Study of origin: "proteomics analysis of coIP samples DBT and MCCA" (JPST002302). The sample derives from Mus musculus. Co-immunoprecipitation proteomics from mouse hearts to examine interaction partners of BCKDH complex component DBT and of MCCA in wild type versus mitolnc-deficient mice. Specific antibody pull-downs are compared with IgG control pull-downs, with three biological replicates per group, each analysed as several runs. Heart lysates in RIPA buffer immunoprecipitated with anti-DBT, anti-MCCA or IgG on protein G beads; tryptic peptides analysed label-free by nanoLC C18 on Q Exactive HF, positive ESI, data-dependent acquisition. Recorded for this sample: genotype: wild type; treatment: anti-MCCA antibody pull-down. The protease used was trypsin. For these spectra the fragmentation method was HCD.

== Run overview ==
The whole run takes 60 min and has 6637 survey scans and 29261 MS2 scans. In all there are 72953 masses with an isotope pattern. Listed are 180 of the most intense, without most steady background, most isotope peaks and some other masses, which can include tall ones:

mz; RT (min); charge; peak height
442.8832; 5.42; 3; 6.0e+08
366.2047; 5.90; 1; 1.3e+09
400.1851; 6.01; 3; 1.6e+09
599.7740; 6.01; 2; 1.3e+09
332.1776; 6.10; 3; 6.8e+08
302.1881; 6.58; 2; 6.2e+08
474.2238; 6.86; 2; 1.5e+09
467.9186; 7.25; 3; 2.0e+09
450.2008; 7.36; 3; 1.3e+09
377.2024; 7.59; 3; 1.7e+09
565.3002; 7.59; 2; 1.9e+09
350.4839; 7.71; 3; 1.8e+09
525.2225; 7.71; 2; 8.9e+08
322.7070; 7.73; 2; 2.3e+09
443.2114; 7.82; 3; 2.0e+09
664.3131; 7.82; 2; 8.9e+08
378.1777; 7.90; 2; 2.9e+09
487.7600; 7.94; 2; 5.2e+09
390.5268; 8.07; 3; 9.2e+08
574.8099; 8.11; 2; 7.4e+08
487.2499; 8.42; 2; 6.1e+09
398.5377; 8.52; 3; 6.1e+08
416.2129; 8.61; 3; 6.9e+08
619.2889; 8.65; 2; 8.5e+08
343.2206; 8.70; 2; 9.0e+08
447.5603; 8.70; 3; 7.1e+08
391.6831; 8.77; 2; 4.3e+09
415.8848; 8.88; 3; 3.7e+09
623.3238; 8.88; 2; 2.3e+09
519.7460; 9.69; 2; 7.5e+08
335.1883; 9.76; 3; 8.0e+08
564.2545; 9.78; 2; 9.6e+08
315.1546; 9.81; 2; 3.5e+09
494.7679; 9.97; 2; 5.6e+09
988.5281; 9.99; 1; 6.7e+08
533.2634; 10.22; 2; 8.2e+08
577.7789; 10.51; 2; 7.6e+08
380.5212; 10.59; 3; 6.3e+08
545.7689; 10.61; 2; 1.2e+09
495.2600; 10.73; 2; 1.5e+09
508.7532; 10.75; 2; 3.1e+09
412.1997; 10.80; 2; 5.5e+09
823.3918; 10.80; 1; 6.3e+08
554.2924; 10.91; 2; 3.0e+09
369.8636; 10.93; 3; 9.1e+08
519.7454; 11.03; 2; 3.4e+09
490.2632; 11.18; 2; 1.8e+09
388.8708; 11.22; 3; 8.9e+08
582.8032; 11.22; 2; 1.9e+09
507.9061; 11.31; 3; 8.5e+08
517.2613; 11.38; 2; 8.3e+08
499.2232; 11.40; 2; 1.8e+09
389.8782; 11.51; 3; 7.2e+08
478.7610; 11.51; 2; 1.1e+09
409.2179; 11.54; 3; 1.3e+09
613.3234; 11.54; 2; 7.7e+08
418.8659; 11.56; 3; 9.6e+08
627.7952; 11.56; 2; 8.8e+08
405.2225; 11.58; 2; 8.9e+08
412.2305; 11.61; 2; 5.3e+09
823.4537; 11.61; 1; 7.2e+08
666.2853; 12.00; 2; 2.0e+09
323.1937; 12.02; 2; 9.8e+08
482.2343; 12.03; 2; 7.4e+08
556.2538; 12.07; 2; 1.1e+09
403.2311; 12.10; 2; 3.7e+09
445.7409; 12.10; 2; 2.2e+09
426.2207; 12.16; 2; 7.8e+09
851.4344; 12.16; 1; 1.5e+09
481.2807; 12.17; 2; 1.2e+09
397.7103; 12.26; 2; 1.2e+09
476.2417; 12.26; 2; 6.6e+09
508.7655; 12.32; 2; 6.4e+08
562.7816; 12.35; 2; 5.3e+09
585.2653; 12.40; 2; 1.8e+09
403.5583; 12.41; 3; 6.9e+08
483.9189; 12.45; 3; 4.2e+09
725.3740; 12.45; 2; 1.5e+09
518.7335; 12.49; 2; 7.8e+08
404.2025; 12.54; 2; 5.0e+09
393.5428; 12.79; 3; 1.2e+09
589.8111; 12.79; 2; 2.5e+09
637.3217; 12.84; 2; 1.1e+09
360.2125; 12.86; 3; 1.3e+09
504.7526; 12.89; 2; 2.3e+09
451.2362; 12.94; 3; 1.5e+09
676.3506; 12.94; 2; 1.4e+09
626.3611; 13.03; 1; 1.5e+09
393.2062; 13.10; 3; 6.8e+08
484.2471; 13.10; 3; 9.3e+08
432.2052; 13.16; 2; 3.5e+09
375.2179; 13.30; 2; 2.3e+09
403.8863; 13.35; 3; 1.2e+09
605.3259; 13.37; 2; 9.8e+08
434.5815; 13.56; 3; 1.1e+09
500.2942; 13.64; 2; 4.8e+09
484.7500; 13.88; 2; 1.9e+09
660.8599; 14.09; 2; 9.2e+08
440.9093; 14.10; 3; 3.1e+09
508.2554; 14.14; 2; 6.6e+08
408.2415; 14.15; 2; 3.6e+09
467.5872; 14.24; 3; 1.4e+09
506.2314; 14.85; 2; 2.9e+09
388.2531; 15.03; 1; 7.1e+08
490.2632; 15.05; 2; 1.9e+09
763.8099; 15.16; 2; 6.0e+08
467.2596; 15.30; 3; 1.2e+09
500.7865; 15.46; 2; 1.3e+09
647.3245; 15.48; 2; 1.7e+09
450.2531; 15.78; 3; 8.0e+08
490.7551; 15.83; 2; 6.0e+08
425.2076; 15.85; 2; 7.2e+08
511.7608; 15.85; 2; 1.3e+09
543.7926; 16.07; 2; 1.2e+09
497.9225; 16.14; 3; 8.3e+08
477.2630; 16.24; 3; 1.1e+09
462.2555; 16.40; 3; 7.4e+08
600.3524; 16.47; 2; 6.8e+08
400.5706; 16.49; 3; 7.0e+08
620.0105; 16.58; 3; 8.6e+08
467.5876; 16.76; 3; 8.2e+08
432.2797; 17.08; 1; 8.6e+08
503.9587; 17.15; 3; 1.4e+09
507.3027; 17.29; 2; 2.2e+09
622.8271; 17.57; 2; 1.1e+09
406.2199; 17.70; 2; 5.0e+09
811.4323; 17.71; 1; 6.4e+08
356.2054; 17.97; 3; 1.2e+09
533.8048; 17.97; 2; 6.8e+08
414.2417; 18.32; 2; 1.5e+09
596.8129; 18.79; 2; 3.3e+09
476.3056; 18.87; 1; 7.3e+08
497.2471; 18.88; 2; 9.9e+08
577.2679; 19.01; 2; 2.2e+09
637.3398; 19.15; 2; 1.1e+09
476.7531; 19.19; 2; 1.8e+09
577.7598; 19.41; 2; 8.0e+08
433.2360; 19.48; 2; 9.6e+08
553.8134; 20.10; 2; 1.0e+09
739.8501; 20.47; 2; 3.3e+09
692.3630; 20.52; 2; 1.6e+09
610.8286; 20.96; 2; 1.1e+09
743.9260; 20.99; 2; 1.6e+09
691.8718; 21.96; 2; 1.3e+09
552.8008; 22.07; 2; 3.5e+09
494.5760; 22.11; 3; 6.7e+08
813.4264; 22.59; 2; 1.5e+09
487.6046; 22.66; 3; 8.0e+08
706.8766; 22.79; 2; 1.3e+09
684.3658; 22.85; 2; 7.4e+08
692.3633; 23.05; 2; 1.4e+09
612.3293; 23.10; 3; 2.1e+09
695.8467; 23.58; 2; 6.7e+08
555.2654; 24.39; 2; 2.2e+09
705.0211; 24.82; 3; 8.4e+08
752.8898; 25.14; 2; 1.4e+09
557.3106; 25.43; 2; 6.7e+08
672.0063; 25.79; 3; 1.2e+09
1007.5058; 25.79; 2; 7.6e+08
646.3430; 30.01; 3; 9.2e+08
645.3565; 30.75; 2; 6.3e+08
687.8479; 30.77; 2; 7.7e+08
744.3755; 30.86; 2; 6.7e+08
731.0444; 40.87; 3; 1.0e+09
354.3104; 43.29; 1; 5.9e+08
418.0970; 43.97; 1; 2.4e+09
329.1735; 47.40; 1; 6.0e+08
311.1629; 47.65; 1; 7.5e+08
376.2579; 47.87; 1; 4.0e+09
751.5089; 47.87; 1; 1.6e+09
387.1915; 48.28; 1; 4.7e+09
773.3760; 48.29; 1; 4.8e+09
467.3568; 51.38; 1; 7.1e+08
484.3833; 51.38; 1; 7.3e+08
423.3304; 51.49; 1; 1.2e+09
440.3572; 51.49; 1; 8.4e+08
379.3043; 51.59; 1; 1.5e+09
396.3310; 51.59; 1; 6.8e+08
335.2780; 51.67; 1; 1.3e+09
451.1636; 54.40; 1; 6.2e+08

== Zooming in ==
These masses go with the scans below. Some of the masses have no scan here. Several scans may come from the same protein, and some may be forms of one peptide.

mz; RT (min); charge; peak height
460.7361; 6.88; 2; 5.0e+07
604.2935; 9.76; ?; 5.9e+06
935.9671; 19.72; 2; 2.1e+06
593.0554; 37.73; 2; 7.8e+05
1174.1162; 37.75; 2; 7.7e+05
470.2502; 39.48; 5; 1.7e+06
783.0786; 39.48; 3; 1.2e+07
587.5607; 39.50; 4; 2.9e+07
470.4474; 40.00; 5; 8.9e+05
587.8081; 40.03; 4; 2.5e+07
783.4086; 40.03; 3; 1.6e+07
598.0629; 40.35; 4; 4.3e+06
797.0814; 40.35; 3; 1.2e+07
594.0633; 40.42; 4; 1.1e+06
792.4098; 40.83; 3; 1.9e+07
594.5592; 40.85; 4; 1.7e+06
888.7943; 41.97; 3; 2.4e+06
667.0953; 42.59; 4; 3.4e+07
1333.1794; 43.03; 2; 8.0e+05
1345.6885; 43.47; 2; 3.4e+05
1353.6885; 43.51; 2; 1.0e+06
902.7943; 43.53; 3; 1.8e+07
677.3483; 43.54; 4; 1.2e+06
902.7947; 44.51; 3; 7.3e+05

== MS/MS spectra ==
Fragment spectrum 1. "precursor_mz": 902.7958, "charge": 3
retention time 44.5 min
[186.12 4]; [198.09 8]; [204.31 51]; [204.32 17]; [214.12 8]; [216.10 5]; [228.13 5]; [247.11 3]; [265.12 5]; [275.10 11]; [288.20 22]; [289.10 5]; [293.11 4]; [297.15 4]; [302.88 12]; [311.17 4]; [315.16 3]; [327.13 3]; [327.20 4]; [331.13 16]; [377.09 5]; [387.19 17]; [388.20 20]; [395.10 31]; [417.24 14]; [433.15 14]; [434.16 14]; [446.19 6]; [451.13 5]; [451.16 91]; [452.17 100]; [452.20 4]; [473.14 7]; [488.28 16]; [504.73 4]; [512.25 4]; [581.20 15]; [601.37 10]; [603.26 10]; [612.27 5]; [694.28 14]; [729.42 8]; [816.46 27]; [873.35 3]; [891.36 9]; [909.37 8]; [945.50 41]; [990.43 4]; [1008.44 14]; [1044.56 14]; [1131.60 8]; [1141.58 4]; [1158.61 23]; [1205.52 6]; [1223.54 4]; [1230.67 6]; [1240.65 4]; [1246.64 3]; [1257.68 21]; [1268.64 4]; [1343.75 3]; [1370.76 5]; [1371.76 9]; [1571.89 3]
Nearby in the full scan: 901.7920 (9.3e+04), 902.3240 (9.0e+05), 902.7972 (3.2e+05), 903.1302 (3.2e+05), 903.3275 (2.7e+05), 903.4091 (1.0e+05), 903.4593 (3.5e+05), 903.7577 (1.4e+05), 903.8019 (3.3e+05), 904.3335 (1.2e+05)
Identified fragments: y2 +IR = 288.20 | y3 +E = 417.24 | y4 +A = 488.28 | y5 +L = 601.37 | y6 +Q = 729.42 | y7 +S = 816.46 | y8 +E = 945.50 | y9 +V = 1044.56 | y10 +S = 1131.60 | y11 +V = 1230.67 | y12 +I = 1343.75 | b2 +[Acetyl]-YS = 293.11 | b4 +C[Carbamidomethyl]Q = 581.20 | b5 +L = 694.28 | b2-H2O = 275.10 | a2 = 265.12 | internal VQS-H2O = 297.15 | internal VQS = 315.16
Proposed sequence: [Acetyl]-YSC[Carbamidomethyl]QLNQVQSLIVSVESQLAEIR (prob. 0.90)

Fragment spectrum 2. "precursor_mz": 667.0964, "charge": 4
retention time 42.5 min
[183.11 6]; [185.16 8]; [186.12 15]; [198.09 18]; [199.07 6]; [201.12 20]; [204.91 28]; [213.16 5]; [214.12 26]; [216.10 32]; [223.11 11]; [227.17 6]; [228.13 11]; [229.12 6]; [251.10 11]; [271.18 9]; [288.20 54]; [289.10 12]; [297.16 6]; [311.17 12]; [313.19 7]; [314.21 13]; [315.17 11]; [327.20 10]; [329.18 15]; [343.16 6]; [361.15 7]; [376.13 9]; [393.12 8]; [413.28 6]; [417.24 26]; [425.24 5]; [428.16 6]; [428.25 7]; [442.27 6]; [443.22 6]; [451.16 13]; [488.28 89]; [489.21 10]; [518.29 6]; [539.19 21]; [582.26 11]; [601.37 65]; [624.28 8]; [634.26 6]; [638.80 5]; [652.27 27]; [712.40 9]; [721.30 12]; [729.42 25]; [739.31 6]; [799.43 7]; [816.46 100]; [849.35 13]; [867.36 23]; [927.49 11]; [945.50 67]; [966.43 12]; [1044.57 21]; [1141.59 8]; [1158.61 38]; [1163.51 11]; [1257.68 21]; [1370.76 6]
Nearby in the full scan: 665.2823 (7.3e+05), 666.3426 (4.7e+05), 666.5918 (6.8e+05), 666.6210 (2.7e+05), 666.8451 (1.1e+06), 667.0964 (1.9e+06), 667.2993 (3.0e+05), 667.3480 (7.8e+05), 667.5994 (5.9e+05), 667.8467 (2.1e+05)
Identified fragments: y2 +IR = 288.20 | y3 +E = 417.24 | y4 +A = 488.28 | y5 +L = 601.37 | y6 +Q = 729.42 | y7 +S = 816.46 | y8 +E = 945.50 | y9 +V = 1044.57 | b2 +YS = 251.10 | b4 +C[Carbamidomethyl]Q = 539.19 | b5 +L = 652.27 | y2-NH3 = 271.18 | y6-NH3 = 712.40 | y7-NH3 = 799.43 | y8-H2O = 927.49 | b3-H2O = 393.12 | b5-H2O = 634.26 | a2 = 223.11 | a5 = 624.28 | internal SL-H2O = 183.11 | internal IV-CO = 185.16 | internal QS-H2O = 198.09 | internal SL = 201.12 | internal IV = 213.16 | internal QS = 216.10 | internal LI = 227.17 | internal LN = 228.13 | internal VE = 229.12 | internal C[Carbamidomethyl]Q = 289.10 | internal VQS-H2O = 297.16 | internal QSL-H2O = 311.17 | internal QLA = 313.19 | internal SLI = 314.21 | internal VQS = 315.17 | internal QSL = 329.18 | internal SC[Carbamidomethyl]Q = 376.13 | internal SLIV = 413.28 | internal VQSL = 428.25 | internal QSLI = 442.27 | internal QVQS = 443.22 | internal SC[Carbamidomethyl]QL = 489.21
Proposed sequence: YSC[Carbamidomethyl]QLNQVQSLIVSVESQLAEIR isolated at M+1 (prob. 0.95)

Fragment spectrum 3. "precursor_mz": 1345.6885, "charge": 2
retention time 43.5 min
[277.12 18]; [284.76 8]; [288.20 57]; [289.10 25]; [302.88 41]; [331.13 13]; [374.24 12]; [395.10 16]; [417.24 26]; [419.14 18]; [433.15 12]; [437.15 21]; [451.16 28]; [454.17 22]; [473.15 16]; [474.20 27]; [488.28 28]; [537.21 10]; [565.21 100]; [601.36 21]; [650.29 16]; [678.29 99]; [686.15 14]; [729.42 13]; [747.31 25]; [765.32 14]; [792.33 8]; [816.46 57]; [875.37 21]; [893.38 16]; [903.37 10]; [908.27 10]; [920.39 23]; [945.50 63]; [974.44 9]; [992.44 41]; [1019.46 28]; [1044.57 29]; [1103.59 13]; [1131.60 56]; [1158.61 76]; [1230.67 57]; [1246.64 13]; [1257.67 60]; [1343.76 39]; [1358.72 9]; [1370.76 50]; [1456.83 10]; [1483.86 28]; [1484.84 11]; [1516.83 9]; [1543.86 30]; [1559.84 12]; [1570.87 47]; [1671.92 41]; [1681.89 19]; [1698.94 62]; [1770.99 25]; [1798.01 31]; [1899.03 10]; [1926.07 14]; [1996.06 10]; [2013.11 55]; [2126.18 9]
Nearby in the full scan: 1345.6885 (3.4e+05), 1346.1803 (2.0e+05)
Compared with scan 1, the neutral mass is about 16.00 Da lighter. Recurring here: scan 1's y5, y6, y7, y8, y9, y10, y11 and y12. Moved by the same mass: scan 1's b2 to 277.12, b4 to 565.21, b5 to 678.29.
Identified fragments: y2 +IR = 288.20 | y3 +E = 417.24 | y4 +A = 488.28 | y5 +L = 601.36 | y6 +Q = 729.42 | y7 +S = 816.46 | y8 +E = 945.50 | y9 +V = 1044.57 | y10 +S = 1131.60 | y11 +V = 1230.67 | y12 +I = 1343.76 | y13 +L = 1456.83 | y14 +S = 1543.86 | y15 +Q = 1671.92 | y16 +V = 1770.99 | y18 +NQ = 2013.11 | y19 +L = 2126.18 | b2 +[Delta:H(2)C(2)]-YS = 277.12 | b3 +C[Carbamidomethyl] = 437.15 | b4 +Q = 565.21 | b5 +L = 678.29 | b6 +N = 792.33 | b7 +Q = 920.39 | b8 +V = 1019.46 | y18-NH3 = 1996.06 | b3-H2O = 419.14 | b7-NH3 = 903.37 | a4 = 537.21 | a5 = 650.29 | internal C[Carbamidomethyl]Q = 289.10
Proposed sequence: [Delta:H(2)C(2)]-YSC[Carbamidomethyl]QLNQVQSLIVSVESQLAEIR (prob. 0.85)

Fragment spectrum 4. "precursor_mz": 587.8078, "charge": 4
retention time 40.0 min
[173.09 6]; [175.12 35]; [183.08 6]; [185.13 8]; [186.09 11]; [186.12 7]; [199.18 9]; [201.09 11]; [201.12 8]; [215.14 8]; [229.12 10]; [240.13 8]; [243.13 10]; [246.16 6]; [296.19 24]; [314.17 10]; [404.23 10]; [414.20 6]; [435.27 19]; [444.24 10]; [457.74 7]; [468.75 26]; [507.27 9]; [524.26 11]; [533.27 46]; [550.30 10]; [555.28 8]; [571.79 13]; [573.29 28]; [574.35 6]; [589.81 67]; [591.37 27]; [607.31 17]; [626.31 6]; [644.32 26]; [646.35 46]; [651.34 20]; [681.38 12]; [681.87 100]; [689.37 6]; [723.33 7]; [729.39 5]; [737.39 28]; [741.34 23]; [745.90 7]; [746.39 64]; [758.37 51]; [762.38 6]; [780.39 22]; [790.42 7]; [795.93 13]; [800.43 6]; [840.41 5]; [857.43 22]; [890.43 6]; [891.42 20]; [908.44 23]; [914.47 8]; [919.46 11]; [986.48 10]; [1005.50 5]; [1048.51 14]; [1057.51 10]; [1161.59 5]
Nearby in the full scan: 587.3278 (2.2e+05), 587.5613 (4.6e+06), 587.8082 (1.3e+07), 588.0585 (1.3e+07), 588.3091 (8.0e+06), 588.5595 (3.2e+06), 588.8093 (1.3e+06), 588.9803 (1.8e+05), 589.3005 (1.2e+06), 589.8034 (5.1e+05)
Identified fragments: y1 +R = 175.12 | y4 +FLR = 591.37 | y4++ = 296.19 | y6++ +TD = 404.23 | y7++ +E = 468.75 | y8++ +Q[Deamidated] = 533.27 | y9++ +I = 589.81 | y10++ +L = 646.35 | y11++ +A = 681.87 | y12++ +E = 746.39 | y13++ +V = 795.93 | b4 = 444.24 | b5 +E = 573.29 | b6 +A = 644.32 | b7 +N = 758.37 | b8 +V = 857.43 | b9 +E = 986.48 | b10 +A = 1057.51 | y4-NH3 = 574.35 | y5-NH3 = 689.37 | y6-NH3 = 790.42 | y7-NH3 = 919.46 | y8-NH3 = 1048.51 | y8-H2O++ = 524.26 | y9-NH3 = 1161.59 | y12-H2O++ = 737.39 | b5-H2O = 555.28 | b6-H2O = 626.31 | b7-NH3 = 741.34 | b8-NH3 = 840.41 | b14-H2O++ = 762.38 | internal EA-CO = 173.09 | internal EA-H2O = 183.08 | internal AL = 185.13 | internal AN = 186.09 | internal EA = 201.09 | internal DL-CO = 201.12 | internal LE-CO = 215.14 | internal DL = 229.12 | internal LE = 243.13 | internal LEA = 314.17 | internal EANV = 414.20
Proposed sequence: KSDLEANVEALIQ[Deamidated]ETDFLRR (prob. 0.99)

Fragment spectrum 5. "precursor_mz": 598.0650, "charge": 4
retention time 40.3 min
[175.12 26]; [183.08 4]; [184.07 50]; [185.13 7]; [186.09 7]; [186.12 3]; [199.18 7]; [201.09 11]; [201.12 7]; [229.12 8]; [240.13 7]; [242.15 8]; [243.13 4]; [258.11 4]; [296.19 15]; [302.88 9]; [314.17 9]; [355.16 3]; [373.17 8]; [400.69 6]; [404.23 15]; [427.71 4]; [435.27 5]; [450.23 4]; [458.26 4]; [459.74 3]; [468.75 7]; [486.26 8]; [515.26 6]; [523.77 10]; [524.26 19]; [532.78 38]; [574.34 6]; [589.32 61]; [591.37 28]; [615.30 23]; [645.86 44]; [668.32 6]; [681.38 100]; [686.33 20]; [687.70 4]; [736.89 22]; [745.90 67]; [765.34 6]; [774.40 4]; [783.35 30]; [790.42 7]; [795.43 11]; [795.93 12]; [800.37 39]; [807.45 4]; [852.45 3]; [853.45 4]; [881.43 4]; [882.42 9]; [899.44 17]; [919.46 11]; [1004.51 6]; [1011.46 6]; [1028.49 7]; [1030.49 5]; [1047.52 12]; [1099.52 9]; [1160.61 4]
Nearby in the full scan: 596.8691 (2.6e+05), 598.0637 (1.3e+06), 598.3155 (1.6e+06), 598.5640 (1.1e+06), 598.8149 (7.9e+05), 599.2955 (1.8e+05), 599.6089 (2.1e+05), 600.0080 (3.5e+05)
Relative to scan 4, this peptide measures about 41.03 Da heavier. Shared peaks include scan 4's y1, y4, y4++, y6++ and y7++.
Identified fragments: y1 +R = 175.12 | y4 +FLR = 591.37 | y4++ = 296.19 | y6 +TD = 807.45 | y6++ = 404.23 | y7++ +E = 468.75 | y8++ +Q = 532.78 | y9++ +I = 589.32 | y10++ +L = 645.86 | y11++ +A = 681.38 | y12++ +E = 745.90 | y13++ +V = 795.43 | y14++ +N = 852.45 | b3 +[Acetyl]-KSD = 373.17 | b4 +L = 486.26 | b5 +E = 615.30 | b6 +A = 686.33 | b7 +N = 800.37 | b7++ = 400.69 | b8 +V = 899.44 | b8++ = 450.23 | b9 +E = 1028.49 | b10 +A = 1099.52 | y4-NH3 = 574.34 | y6-NH3 = 790.42 | y7-NH3 = 919.46 | y7-H2O++ = 459.74 | y8-NH3 = 1047.52 | y8-H2O++ = 523.77 | y8-NH3++ = 524.26 | y9-NH3 = 1160.61 | y12-H2O++ = 736.89 | b2-H2O = 240.13 | b3-H2O = 355.16 | b6-H2O = 668.32 | b7-NH3 = 783.35 | b8-H2O = 881.43 | b8-NH3 = 882.42 | b9-NH3 = 1011.46 | a4 = 458.26 | internal EA-H2O = 183.08 | internal AL = 185.13 | internal AN = 186.09 | internal EA = 201.09 | internal DL-CO = 201.12 | internal DL = 229.12 | internal IQ = 242.15 | internal LE = 243.13 | internal QE = 258.11 | internal LEA = 314.17 | y13++ isotope = 795.93
Proposed sequence: [Acetyl]-KSDLEANVEALIQETDFLRR (prob. 0.85)

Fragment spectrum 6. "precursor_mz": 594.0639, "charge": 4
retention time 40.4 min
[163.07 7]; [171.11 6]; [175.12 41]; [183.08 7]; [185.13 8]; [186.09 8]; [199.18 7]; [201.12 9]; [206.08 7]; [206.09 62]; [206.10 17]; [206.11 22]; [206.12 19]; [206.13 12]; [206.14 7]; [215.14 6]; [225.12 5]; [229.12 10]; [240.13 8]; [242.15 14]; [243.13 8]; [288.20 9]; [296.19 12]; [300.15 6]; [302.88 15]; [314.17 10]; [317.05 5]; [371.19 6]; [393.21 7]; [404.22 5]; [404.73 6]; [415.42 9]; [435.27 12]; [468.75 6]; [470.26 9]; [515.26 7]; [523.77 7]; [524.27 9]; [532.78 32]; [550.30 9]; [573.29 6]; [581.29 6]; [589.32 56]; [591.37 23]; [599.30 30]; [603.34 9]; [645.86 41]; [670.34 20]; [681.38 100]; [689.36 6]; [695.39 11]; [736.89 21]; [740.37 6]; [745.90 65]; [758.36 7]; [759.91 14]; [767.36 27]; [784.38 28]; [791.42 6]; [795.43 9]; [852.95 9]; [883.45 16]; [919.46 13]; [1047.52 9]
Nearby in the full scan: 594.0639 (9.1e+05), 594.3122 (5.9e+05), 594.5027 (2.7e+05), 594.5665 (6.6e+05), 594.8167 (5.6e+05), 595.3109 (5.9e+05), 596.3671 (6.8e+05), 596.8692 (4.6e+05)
Relative to scan 5, this peptide measures about 16.00 Da lighter. Shared peaks include that scan's y6++, y7++, y8++, y9++, y10++, y11++, y12++ and y13++. Shifted by that mass: scan 5's b4 to 470.26, b5 to 599.30, b6 to 670.34, b7 to 784.38, b8 to 883.45.
Identified fragments: y1 +R = 175.12 | y4 +FLR = 591.37 | y4++ = 296.19 | y6++ +TD = 404.22 | y7++ +E = 468.75 | y8++ +Q = 532.78 | y9++ +I = 589.32 | y9+++ = 393.21 | y10++ +L = 645.86 | y11++ +A = 681.38 | y12++ +E = 745.90 | y13++ +V = 795.43 | y19+++ = 740.37 | b2 +[Delta:H(2)C(2)]-KS = 242.15 | b4 +DL = 470.26 | b5 +E = 599.30 | b5++ = 300.15 | b6 +A = 670.34 | b7 +N = 784.38 | b8 +V = 883.45 | y5-NH3 = 689.36 | y7-NH3 = 919.46 | y8-NH3 = 1047.52 | y8-H2O++ = 523.77 | y8-NH3++ = 524.27 | y12-H2O++ = 736.89 | b2-NH3 = 225.12 | b5-H2O = 581.29 | b7-NH3 = 767.36 | internal AL = 185.13 | internal AN = 186.09 | internal DL-CO = 201.12 | internal LE-CO = 215.14 | internal DL = 229.12 | internal LE = 243.13 | internal LEA = 314.17 | internal IQE = 371.19
Proposed sequence: [Delta:H(2)C(2)]-KSDLEANVEALIQETDFLRR (prob. 0.85)

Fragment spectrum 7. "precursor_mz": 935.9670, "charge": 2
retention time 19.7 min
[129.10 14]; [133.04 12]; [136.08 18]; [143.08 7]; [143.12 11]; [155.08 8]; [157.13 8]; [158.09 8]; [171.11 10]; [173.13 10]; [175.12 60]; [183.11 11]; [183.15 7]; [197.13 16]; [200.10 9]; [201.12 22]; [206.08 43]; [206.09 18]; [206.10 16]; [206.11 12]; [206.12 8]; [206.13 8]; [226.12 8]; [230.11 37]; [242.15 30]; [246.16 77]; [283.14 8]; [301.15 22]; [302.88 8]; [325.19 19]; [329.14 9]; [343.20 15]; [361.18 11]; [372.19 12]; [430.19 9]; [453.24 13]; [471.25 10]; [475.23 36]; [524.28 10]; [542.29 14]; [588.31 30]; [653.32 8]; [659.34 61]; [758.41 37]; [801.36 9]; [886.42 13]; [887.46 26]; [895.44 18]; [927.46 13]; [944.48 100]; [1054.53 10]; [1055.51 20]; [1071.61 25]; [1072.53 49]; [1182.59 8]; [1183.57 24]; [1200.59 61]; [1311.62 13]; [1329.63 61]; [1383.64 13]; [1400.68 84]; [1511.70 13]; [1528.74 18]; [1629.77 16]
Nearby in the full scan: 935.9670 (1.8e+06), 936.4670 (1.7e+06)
Identified fragments: y1 +R = 175.12 | y2 +A = 246.16 | y3 +D = 361.18 | y4 +N = 475.23 | y5 +L = 588.31 | y6 +A = 659.34 | y7 +V = 758.41 | y8 +E = 887.46 | y9 +G = 944.48 | y10 +Q = 1072.53 | y11 +Q = 1200.59 | y12 +E = 1329.63 | y13 +A = 1400.68 | y14 +Q = 1528.74 | y15 +T = 1629.77 | b2 +AA = 143.08 | b3 +V = 242.15 | b4 +T = 343.20 | b5 +Q = 471.25 | b6 +A = 542.29 | b9 +EQQ = 927.46 | y1-NH3 = 158.09 | y10-H2O = 1054.53 | y10-NH3 = 1055.51 | y11-H2O = 1182.59 | y11-NH3 = 1183.57 | y12-H2O = 1311.62 | y13-NH3 = 1383.64 | y14-NH3 = 1511.70 | b4-H2O = 325.19 | b5-H2O = 453.24 | b6-H2O = 524.28 | b7-H2O = 653.32 | internal AV-CO = 143.12 | internal AV = 171.11 | internal VT-CO = 173.13 | internal VT-H2O = 183.11 | internal QA = 200.10 | internal VT = 201.12 | internal TQ = 230.11 | internal TQA-H2O = 283.14 | internal TQA = 301.15 | internal QAE = 329.14 | internal TQAE = 430.19
Proposed sequence: AAVTQAEQQGEVALNDAR (prob. 0.99)

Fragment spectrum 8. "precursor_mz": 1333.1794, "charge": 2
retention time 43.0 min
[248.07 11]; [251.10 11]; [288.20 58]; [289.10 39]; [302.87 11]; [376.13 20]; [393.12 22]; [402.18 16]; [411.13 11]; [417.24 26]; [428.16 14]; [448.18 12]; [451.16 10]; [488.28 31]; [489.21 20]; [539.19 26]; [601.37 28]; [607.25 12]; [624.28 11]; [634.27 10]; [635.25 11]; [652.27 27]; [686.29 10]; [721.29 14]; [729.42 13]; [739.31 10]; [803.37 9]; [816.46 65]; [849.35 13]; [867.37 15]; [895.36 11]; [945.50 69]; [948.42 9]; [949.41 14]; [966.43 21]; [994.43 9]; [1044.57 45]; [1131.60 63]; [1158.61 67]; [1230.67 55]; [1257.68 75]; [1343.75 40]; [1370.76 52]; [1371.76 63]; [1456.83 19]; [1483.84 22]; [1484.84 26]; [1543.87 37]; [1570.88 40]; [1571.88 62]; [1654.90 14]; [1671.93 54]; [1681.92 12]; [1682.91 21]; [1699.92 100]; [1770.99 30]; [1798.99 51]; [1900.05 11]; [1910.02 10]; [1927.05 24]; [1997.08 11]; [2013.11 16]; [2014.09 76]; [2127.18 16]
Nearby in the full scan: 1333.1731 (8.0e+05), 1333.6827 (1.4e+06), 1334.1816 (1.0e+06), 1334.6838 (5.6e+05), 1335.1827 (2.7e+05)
Compared with scan 3, this peptide measures about 25.02 Da lighter. The peaks in common include that scan's y9, y10, y11, y12, y13, y14, y15 and y16. Moved by the same mass: scan 3's b7 to 895.36, b8 to 994.43.
Identified fragments: y2 +IR = 288.20 | y3 +E = 417.24 | y4 +A = 488.28 | y5 +L = 601.37 | y6 +Q = 729.42 | y7 +S = 816.46 | y8 +E = 945.50 | y9 +V = 1044.57 | y10 +S = 1131.60 | y11 +V = 1230.67 | y12 +I = 1343.75 | y13 +L = 1456.83 | y14 +S = 1543.87 | y15 +Q = 1671.93 | y16 +V = 1770.99 | y18 +NQ[Deamidated] = 2014.09 | b2 +YS = 251.10 | b3 +C[Carbamidomethyl] = 411.13 | b4 +Q = 539.19 | b5 +L = 652.27 | b7 +NQ[Deamidated] = 895.36 | b8 +V = 994.43 | y15-NH3 = 1654.90 | b3-H2O = 393.12 | b5-H2O = 634.27 | b5-NH3 = 635.25 | a5 = 624.28 | a7 = 867.37 | a8 = 966.43 | internal SC[Carbamidomethyl] = 248.07 | internal C[Carbamidomethyl]Q = 289.10 | internal SC[Carbamidomethyl]Q = 376.13 | internal C[Carbamidomethyl]QL = 402.18 | internal SC[Carbamidomethyl]QL = 489.21
Proposed sequence: YSC[Carbamidomethyl]QLNQ[Deamidated]VQSLIVSVESQLAEIR (prob. 0.65); or YSC[Carbamidomethyl]QLN[Deamidated]QVQSLIVSVESQLAEIR (prob. 0.30)
These differ only in where the modification sits.

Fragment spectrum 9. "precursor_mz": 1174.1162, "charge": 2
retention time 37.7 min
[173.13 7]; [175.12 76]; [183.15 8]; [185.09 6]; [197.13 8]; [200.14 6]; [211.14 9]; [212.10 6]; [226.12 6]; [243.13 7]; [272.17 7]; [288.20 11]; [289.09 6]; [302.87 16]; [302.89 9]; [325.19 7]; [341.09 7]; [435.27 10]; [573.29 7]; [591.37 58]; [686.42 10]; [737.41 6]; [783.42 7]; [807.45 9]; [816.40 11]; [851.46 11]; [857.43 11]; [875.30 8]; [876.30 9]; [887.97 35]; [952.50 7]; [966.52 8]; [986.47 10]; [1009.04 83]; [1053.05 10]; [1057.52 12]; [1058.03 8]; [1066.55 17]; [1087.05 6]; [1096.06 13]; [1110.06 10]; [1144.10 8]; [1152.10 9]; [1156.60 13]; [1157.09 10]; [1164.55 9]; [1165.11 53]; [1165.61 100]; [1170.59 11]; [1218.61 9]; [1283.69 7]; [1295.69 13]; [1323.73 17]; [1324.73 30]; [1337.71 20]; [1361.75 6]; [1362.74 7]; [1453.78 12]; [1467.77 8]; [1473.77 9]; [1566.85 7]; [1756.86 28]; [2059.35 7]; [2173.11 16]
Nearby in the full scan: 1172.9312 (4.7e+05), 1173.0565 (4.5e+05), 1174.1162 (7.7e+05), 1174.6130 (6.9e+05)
Compared with scan 4, the neutral mass is about 0.98 Da lighter. The peaks in common include that scan's b5, b8, b9, b10, y1 and y4.
Identified fragments: y1 +R = 175.12 | y4 +FLR = 591.37 | y6 +TD = 807.45 | y11 = 1361.75 | y15++ = 887.97 | y16++ +E = 952.50 | y17++ +L = 1009.04 | y18++ +D = 1066.55 | y19++ +S = 1110.06 | b5 = 573.29 | b8 +ANV = 857.43 | b9 +E = 986.47 | b10 +A = 1057.52 | b11 +L = 1170.59 | b12 +I = 1283.69 | b16 = 1756.86 | b19 +FLR = 2173.11 | b19++ = 1087.05 | y12-NH3 = 1473.77 | y18-NH3++ = 1058.03 | precursor-H2O++ = 1165.11 | precursor-NH3++ = 1165.61 | internal LE = 243.13
Proposed sequence: KSDLEANVEALIQETDFLRR (prob. 0.99)

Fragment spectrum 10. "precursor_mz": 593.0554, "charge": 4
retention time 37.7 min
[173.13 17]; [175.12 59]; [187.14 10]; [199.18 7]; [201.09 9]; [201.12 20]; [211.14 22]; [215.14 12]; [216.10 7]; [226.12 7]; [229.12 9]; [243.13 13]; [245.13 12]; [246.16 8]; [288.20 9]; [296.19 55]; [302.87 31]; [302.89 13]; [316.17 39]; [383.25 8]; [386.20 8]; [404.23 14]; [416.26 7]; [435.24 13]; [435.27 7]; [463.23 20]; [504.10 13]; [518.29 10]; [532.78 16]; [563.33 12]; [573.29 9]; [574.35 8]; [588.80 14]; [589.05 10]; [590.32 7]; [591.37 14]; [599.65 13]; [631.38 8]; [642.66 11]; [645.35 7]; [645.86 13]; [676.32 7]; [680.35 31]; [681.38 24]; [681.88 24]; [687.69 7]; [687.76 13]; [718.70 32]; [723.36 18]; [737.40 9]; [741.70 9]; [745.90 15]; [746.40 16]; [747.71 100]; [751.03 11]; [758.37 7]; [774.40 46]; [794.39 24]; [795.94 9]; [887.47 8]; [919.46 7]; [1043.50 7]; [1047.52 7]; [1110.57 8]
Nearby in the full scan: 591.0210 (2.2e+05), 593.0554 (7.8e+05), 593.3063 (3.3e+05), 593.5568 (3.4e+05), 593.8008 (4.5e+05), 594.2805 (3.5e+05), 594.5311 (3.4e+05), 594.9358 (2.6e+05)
Against scan 9, this peptide measures about 21.97 Da heavier. Shared peaks include scan 9's b5, y1 and y4.
Identified fragments: y1 +R = 175.12 | y4 +FLR = 591.37 | y4++ = 296.19 | y6++ +TD = 404.23 | y8++ +QE = 532.78 | y10++ +LI = 645.86 | y11++ +A = 681.38 | y15+++ = 599.65 | y16+++ +E = 642.66 | y17+++ +L = 680.35 | y18+++ +D = 718.70 | y19+++ +S = 747.71 | b5 = 573.29 | b7 +AN = 758.37 | y4-NH3 = 574.35 | y7-NH3 = 919.46 | y8-NH3 = 1047.52 | precursor-NH3++++ = 588.80 | internal EA = 201.09 | internal DL-CO = 201.12 | internal LE-CO = 215.14 | internal DL = 229.12 | internal LE = 243.13 | precursor-NH3++++ isotope = 589.05 | y11++ isotope = 681.88
Proposed sequence: KSDLEANVEALIQETDFLRR plus a sodium ion in place of a proton (+21.982 Da), site not determined (prob. 0.90)

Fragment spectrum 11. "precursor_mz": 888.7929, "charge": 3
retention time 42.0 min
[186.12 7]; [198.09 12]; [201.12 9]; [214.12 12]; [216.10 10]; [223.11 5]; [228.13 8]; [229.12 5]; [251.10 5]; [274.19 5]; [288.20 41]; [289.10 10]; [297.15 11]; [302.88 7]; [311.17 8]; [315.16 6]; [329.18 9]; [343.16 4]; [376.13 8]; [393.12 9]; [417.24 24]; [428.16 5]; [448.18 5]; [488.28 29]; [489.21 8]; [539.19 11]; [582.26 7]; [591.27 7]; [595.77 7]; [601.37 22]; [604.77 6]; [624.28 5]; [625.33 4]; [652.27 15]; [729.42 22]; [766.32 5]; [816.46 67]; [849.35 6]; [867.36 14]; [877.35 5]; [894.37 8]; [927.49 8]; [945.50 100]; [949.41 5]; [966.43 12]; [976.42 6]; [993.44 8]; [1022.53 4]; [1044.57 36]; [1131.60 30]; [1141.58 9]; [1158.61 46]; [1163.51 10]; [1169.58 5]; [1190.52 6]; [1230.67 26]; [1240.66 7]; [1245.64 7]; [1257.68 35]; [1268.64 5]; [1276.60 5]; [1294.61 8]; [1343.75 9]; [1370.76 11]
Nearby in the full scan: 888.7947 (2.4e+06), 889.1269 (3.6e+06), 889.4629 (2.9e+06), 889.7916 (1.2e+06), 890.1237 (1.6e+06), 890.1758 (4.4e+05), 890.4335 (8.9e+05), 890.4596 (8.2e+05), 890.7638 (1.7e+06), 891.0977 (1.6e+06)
Against scan 3, this peptide measures about 26.01 Da lighter. The peaks in common include scan 3's y5, y6, y7, y8, y9, y10, y11 and y12. Shifted by that mass: that scan's b4 to 539.19, b5 to 652.27, b6 to 766.32, b7 to 894.37, b8 to 993.44.
Identified fragments: y2 +IR = 288.20 | y3 +E = 417.24 | y4 +A = 488.28 | y5 +L = 601.37 | y6 +Q = 729.42 | y7 +S = 816.46 | y8 +E = 945.50 | y9 +V = 1044.57 | y10 +S = 1131.60 | y11 +V = 1230.67 | y12 +I = 1343.75 | b2 +YS = 251.10 | b4 +C[Carbamidomethyl]Q = 539.19 | b5 +L = 652.27 | b6 +N = 766.32 | b7 +Q = 894.37 | b8 +V = 993.44 | y8-H2O = 927.49 | b3-H2O = 393.12 | b7-NH3 = 877.35 | b8-NH3 = 976.42 | b10-H2O = 1190.52 | a2 = 223.11 | a5 = 624.28 | internal QS-H2O = 198.09 | internal SL = 201.12 | internal QS = 216.10 | internal LN = 228.13 | internal VE = 229.12 | internal C[Carbamidomethyl]Q = 289.10 | internal VQS-H2O = 297.15 | internal QSL-H2O = 311.17 | internal VQS = 315.16 | internal QSL = 329.18 | internal SC[Carbamidomethyl]Q = 376.13 | internal SC[Carbamidomethyl]QL = 489.21
Proposed sequence: YSC[Carbamidomethyl]QLNQVQSLIVSVESQLAEIR (prob. 0.99)

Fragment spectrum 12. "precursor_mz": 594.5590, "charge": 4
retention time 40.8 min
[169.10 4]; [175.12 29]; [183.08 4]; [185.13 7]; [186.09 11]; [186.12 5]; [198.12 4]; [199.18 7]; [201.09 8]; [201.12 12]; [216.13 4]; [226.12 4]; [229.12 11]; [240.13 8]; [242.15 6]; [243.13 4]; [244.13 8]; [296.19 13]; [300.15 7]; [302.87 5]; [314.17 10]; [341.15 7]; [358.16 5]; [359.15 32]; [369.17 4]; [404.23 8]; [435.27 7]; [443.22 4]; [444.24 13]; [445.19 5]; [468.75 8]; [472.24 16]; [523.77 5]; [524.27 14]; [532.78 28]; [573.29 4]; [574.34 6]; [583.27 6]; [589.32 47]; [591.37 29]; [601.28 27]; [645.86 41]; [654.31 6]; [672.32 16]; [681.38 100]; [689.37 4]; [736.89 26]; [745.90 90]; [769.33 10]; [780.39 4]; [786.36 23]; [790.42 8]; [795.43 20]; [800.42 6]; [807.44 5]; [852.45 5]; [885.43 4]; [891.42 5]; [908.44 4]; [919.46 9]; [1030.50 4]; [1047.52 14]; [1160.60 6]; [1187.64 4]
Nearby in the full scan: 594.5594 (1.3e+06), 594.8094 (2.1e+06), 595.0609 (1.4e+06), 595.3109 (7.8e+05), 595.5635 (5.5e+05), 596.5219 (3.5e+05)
Relative to scan 9, the neutral mass is about 27.99 Da heavier. The peaks in common include scan 9's y1, y4 and y6. Shifted by that mass: scan 9's b5 to 601.28, b8 to 885.43.
Identified fragments: y1 +R = 175.12 | y4 +FLR = 591.37 | y4++ = 296.19 | y6 +TD = 807.44 | y6++ = 404.23 | y7++ +E = 468.75 | y8++ +Q = 532.78 | y9++ +I = 589.32 | y10++ +L = 645.86 | y11++ +A = 681.38 | y12++ +E = 745.90 | y13++ +V = 795.43 | y14++ +N = 852.45 | b2 +[Formyl]-KS = 244.13 | b3 +D = 359.15 | b4 +L = 472.24 | b5 +E = 601.28 | b6 +A = 672.32 | b7 +N = 786.36 | b8 +V = 885.43 | b8++ = 443.22 | y4-NH3 = 574.34 | y5-NH3 = 689.37 | y6-NH3 = 790.42 | y7-NH3 = 919.46 | y8-NH3 = 1047.52 | y8-H2O++ = 523.77 | y8-NH3++ = 524.27 | y9-NH3 = 1160.60 | y12-H2O++ = 736.89 | b2-H2O = 226.12 | b3-H2O = 341.15 | b5-H2O = 583.27 | b6-H2O = 654.31 | b7-NH3 = 769.33 | a2 = 216.13 | a4 = 444.24 | a5 = 573.29 | internal EA-H2O = 183.08 | internal AL = 185.13 | internal AN = 186.09 | internal EA = 201.09 | internal DL-CO = 201.12 | internal DL = 229.12 | internal IQ = 242.15 | internal LE = 243.13 | internal VEA = 300.15 | internal LEA = 314.17 | internal DLE = 358.16 | internal SDLE = 445.19
Proposed sequence: [Formyl]-KSDLEANVEALIQETDFLRR (prob. 0.85)

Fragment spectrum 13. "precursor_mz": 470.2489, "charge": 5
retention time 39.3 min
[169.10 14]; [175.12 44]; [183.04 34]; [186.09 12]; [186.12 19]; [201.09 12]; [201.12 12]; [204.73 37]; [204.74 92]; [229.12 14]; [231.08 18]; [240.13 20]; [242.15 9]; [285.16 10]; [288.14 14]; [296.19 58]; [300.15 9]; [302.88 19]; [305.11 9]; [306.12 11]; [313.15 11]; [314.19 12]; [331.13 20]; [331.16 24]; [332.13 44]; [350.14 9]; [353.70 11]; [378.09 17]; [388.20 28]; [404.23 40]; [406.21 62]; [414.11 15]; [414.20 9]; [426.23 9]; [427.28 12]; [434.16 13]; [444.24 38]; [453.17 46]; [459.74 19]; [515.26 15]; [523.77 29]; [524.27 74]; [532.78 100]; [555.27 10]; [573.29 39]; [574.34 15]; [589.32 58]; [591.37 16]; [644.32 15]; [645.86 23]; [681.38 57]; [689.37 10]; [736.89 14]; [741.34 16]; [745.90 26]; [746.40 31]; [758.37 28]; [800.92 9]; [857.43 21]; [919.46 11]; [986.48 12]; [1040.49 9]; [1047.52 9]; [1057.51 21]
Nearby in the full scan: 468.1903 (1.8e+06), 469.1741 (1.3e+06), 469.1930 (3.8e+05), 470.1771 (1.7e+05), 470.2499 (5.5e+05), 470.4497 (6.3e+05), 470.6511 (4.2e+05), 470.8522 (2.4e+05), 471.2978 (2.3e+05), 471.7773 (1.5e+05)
The same neutral mass as scan 9, at another charge, but 2 min later. The peaks in common include that scan's b5, b8, b9, b10, y1 and y4.
Identified fragments: y1 +R = 175.12 | y4 +FLR = 591.37 | y4++ = 296.19 | y5++ +D = 353.70 | y6++ +T = 404.23 | y8++ +QE = 532.78 | y9++ +I = 589.32 | y10++ +L = 645.86 | y11++ +A = 681.38 | y12++ +E = 745.90 | b3 +KSD = 331.16 | b4 +L = 444.24 | b5 +E = 573.29 | b6 +A = 644.32 | b7 +N = 758.37 | b8 +V = 857.43 | b9 +E = 986.48 | b10 +A = 1057.51 | y2-NH3 = 314.19 | y3-NH3 = 427.28 | y4-NH3 = 574.34 | y5-NH3 = 689.37 | y7-NH3 = 919.46 | y7-H2O++ = 459.74 | y8-NH3 = 1047.52 | y8-H2O++ = 523.77 | y8-NH3++ = 524.27 | y12-H2O++ = 736.89 | b3-H2O = 313.15 | b4-H2O = 426.23 | b5-H2O = 555.27 | b7-NH3 = 741.34 | b10-NH3 = 1040.49 | internal AN = 186.09 | internal EA = 201.09 | internal DL-CO = 201.12 | internal DL = 229.12 | internal IQ = 242.15 | internal ANV = 285.16 | internal VEA = 300.15 | internal EANV = 414.20 | y12++ isotope = 746.40
Proposed sequence: KSDLEANVEALIQETDFLRR (prob. 0.99)

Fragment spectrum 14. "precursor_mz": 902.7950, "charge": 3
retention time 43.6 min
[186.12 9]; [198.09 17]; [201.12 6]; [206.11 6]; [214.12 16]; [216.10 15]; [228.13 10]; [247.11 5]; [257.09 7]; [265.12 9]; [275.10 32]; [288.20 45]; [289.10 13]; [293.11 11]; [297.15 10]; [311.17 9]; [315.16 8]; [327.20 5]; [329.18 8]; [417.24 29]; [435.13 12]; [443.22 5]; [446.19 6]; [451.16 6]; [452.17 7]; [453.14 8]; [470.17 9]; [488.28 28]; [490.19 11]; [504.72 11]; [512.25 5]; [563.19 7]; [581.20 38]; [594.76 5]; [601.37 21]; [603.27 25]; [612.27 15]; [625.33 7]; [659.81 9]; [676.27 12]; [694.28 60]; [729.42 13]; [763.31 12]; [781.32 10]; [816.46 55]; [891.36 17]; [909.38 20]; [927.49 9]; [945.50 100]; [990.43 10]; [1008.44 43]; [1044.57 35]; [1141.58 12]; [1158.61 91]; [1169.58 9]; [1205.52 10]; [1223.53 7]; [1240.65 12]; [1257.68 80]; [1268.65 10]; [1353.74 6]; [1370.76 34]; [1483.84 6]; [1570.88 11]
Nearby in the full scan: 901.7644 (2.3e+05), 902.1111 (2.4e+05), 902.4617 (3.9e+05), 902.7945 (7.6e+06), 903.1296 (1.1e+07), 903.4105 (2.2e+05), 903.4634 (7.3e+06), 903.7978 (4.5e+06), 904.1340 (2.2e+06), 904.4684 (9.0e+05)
Same precursor as scan 1. Recurring here: scan 1's y2, y3, y4, y5, y6, y7, y8 and y9.
Identified fragments: y2 +IR = 288.20 | y3 +E = 417.24 | y4 +A = 488.28 | y5 +L = 601.37 | y6 +Q = 729.42 | y7 +S = 816.46 | y8 +E = 945.50 | y9 +V = 1044.57 | b2 +[Acetyl]-YS = 293.11 | b3 +C[Carbamidomethyl] = 453.14 | b4 +Q = 581.20 | b5 +L = 694.28 | y8-H2O = 927.49 | b2-H2O = 275.10 | b3-H2O = 435.13 | b4-H2O = 563.19 | b5-H2O = 676.27 | a2 = 265.12 | internal QS-H2O = 198.09 | internal SL = 201.12 | internal QS = 216.10 | internal LN = 228.13 | internal C[Carbamidomethyl]Q = 289.10 | internal VQS-H2O = 297.15 | internal QSL-H2O = 311.17 | internal VQS = 315.16 | internal QSL = 329.18 | internal QVQS = 443.22
Proposed sequence: [Acetyl]-YSC[Carbamidomethyl]QLNQVQSLIVSVESQLAEIR (prob. 0.90)

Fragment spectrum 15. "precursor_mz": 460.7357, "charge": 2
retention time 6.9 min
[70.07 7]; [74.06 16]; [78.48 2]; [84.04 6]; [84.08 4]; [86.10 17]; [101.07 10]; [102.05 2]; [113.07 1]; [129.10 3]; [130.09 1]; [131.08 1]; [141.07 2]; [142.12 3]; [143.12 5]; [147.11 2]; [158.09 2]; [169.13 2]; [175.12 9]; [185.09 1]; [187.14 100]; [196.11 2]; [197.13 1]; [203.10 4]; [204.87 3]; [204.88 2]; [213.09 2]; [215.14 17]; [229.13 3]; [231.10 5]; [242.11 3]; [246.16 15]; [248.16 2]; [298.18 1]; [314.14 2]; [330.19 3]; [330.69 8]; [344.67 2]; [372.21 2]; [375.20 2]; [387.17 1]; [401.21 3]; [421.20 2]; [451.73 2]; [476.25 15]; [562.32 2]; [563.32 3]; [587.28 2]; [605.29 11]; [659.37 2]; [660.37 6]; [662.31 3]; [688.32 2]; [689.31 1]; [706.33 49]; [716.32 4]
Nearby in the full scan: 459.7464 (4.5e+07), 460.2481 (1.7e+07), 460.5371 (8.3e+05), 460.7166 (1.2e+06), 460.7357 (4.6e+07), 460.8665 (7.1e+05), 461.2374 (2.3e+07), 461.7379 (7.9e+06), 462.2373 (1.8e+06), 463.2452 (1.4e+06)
Identified fragments: y1 +R = 175.12 | y2 +A = 246.16 | y3 +E = 375.20 | y4 +T = 476.25 | y5 +E = 605.29 | y6 +T = 706.33 | b2 +TL = 215.14 | y1-NH3 = 158.09 | y2-NH3 = 229.13 | y5-H2O = 587.28 | y6-H2O = 688.32 | y6-NH3 = 689.31 | y6-H2O++ = 344.67 | y7-H2O++ = 401.21 | b2-H2O = 197.13 | b3-H2O = 298.18 | a1 = 74.06 | a2 = 187.14 | precursor-H2O++ = 451.73 | internal TE-CO = 203.10 | internal TE-H2O = 213.09 | internal TE = 231.10 | Imm-E-H2O = 84.04 | Imm-L/I = 86.10 | Imm-E = 102.05
Proposed sequence: TLTETEAR (prob. 0.99)

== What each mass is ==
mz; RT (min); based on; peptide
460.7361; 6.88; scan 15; TLTETEAR
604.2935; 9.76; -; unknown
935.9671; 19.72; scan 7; AAVTQAEQQGEVALNDAR
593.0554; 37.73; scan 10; KSDLEANVEALIQETDFLRR with a sodium ion in place of a proton (+21.982 Da); the site is not settled
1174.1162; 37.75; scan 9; KSDLEANVEALIQETDFLRR
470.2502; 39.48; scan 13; KSDLEANVEALIQETDFLRR
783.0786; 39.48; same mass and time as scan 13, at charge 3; KSDLEANVEALIQETDFLRR
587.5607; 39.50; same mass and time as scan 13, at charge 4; KSDLEANVEALIQETDFLRR
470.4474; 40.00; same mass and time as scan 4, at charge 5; KSDLEANVEALIQ[Deamidated]ETDFLRR
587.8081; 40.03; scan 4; KSDLEANVEALIQ[Deamidated]ETDFLRR
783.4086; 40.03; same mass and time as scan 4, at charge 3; KSDLEANVEALIQ[Deamidated]ETDFLRR
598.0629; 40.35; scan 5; [Acetyl]-KSDLEANVEALIQETDFLRR
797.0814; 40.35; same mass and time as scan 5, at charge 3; [Acetyl]-KSDLEANVEALIQETDFLRR
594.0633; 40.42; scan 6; [Delta:H(2)C(2)]-KSDLEANVEALIQETDFLRR
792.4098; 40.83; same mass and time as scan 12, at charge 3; [Formyl]-KSDLEANVEALIQETDFLRR
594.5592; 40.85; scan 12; [Formyl]-KSDLEANVEALIQETDFLRR
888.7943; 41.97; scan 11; YSC[Carbamidomethyl]QLNQVQSLIVSVESQLAEIR
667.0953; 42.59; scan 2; YSC[Carbamidomethyl]QLNQVQSLIVSVESQLAEIR isolated at M+1
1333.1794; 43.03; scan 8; YSC[Carbamidomethyl]QLNQ[Deamidated]VQSLIVSVESQLAEIR (site uncertain)
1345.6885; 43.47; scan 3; [Delta:H(2)C(2)]-YSC[Carbamidomethyl]QLNQVQSLIVSVESQLAEIR
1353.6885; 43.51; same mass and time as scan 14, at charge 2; [Acetyl]-YSC[Carbamidomethyl]QLNQVQSLIVSVESQLAEIR
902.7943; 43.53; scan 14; [Acetyl]-YSC[Carbamidomethyl]QLNQVQSLIVSVESQLAEIR
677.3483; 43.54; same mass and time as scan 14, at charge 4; [Acetyl]-YSC[Carbamidomethyl]QLNQVQSLIVSVESQLAEIR
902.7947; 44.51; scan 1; [Acetyl]-YSC[Carbamidomethyl]QLNQVQSLIVSVESQLAEIR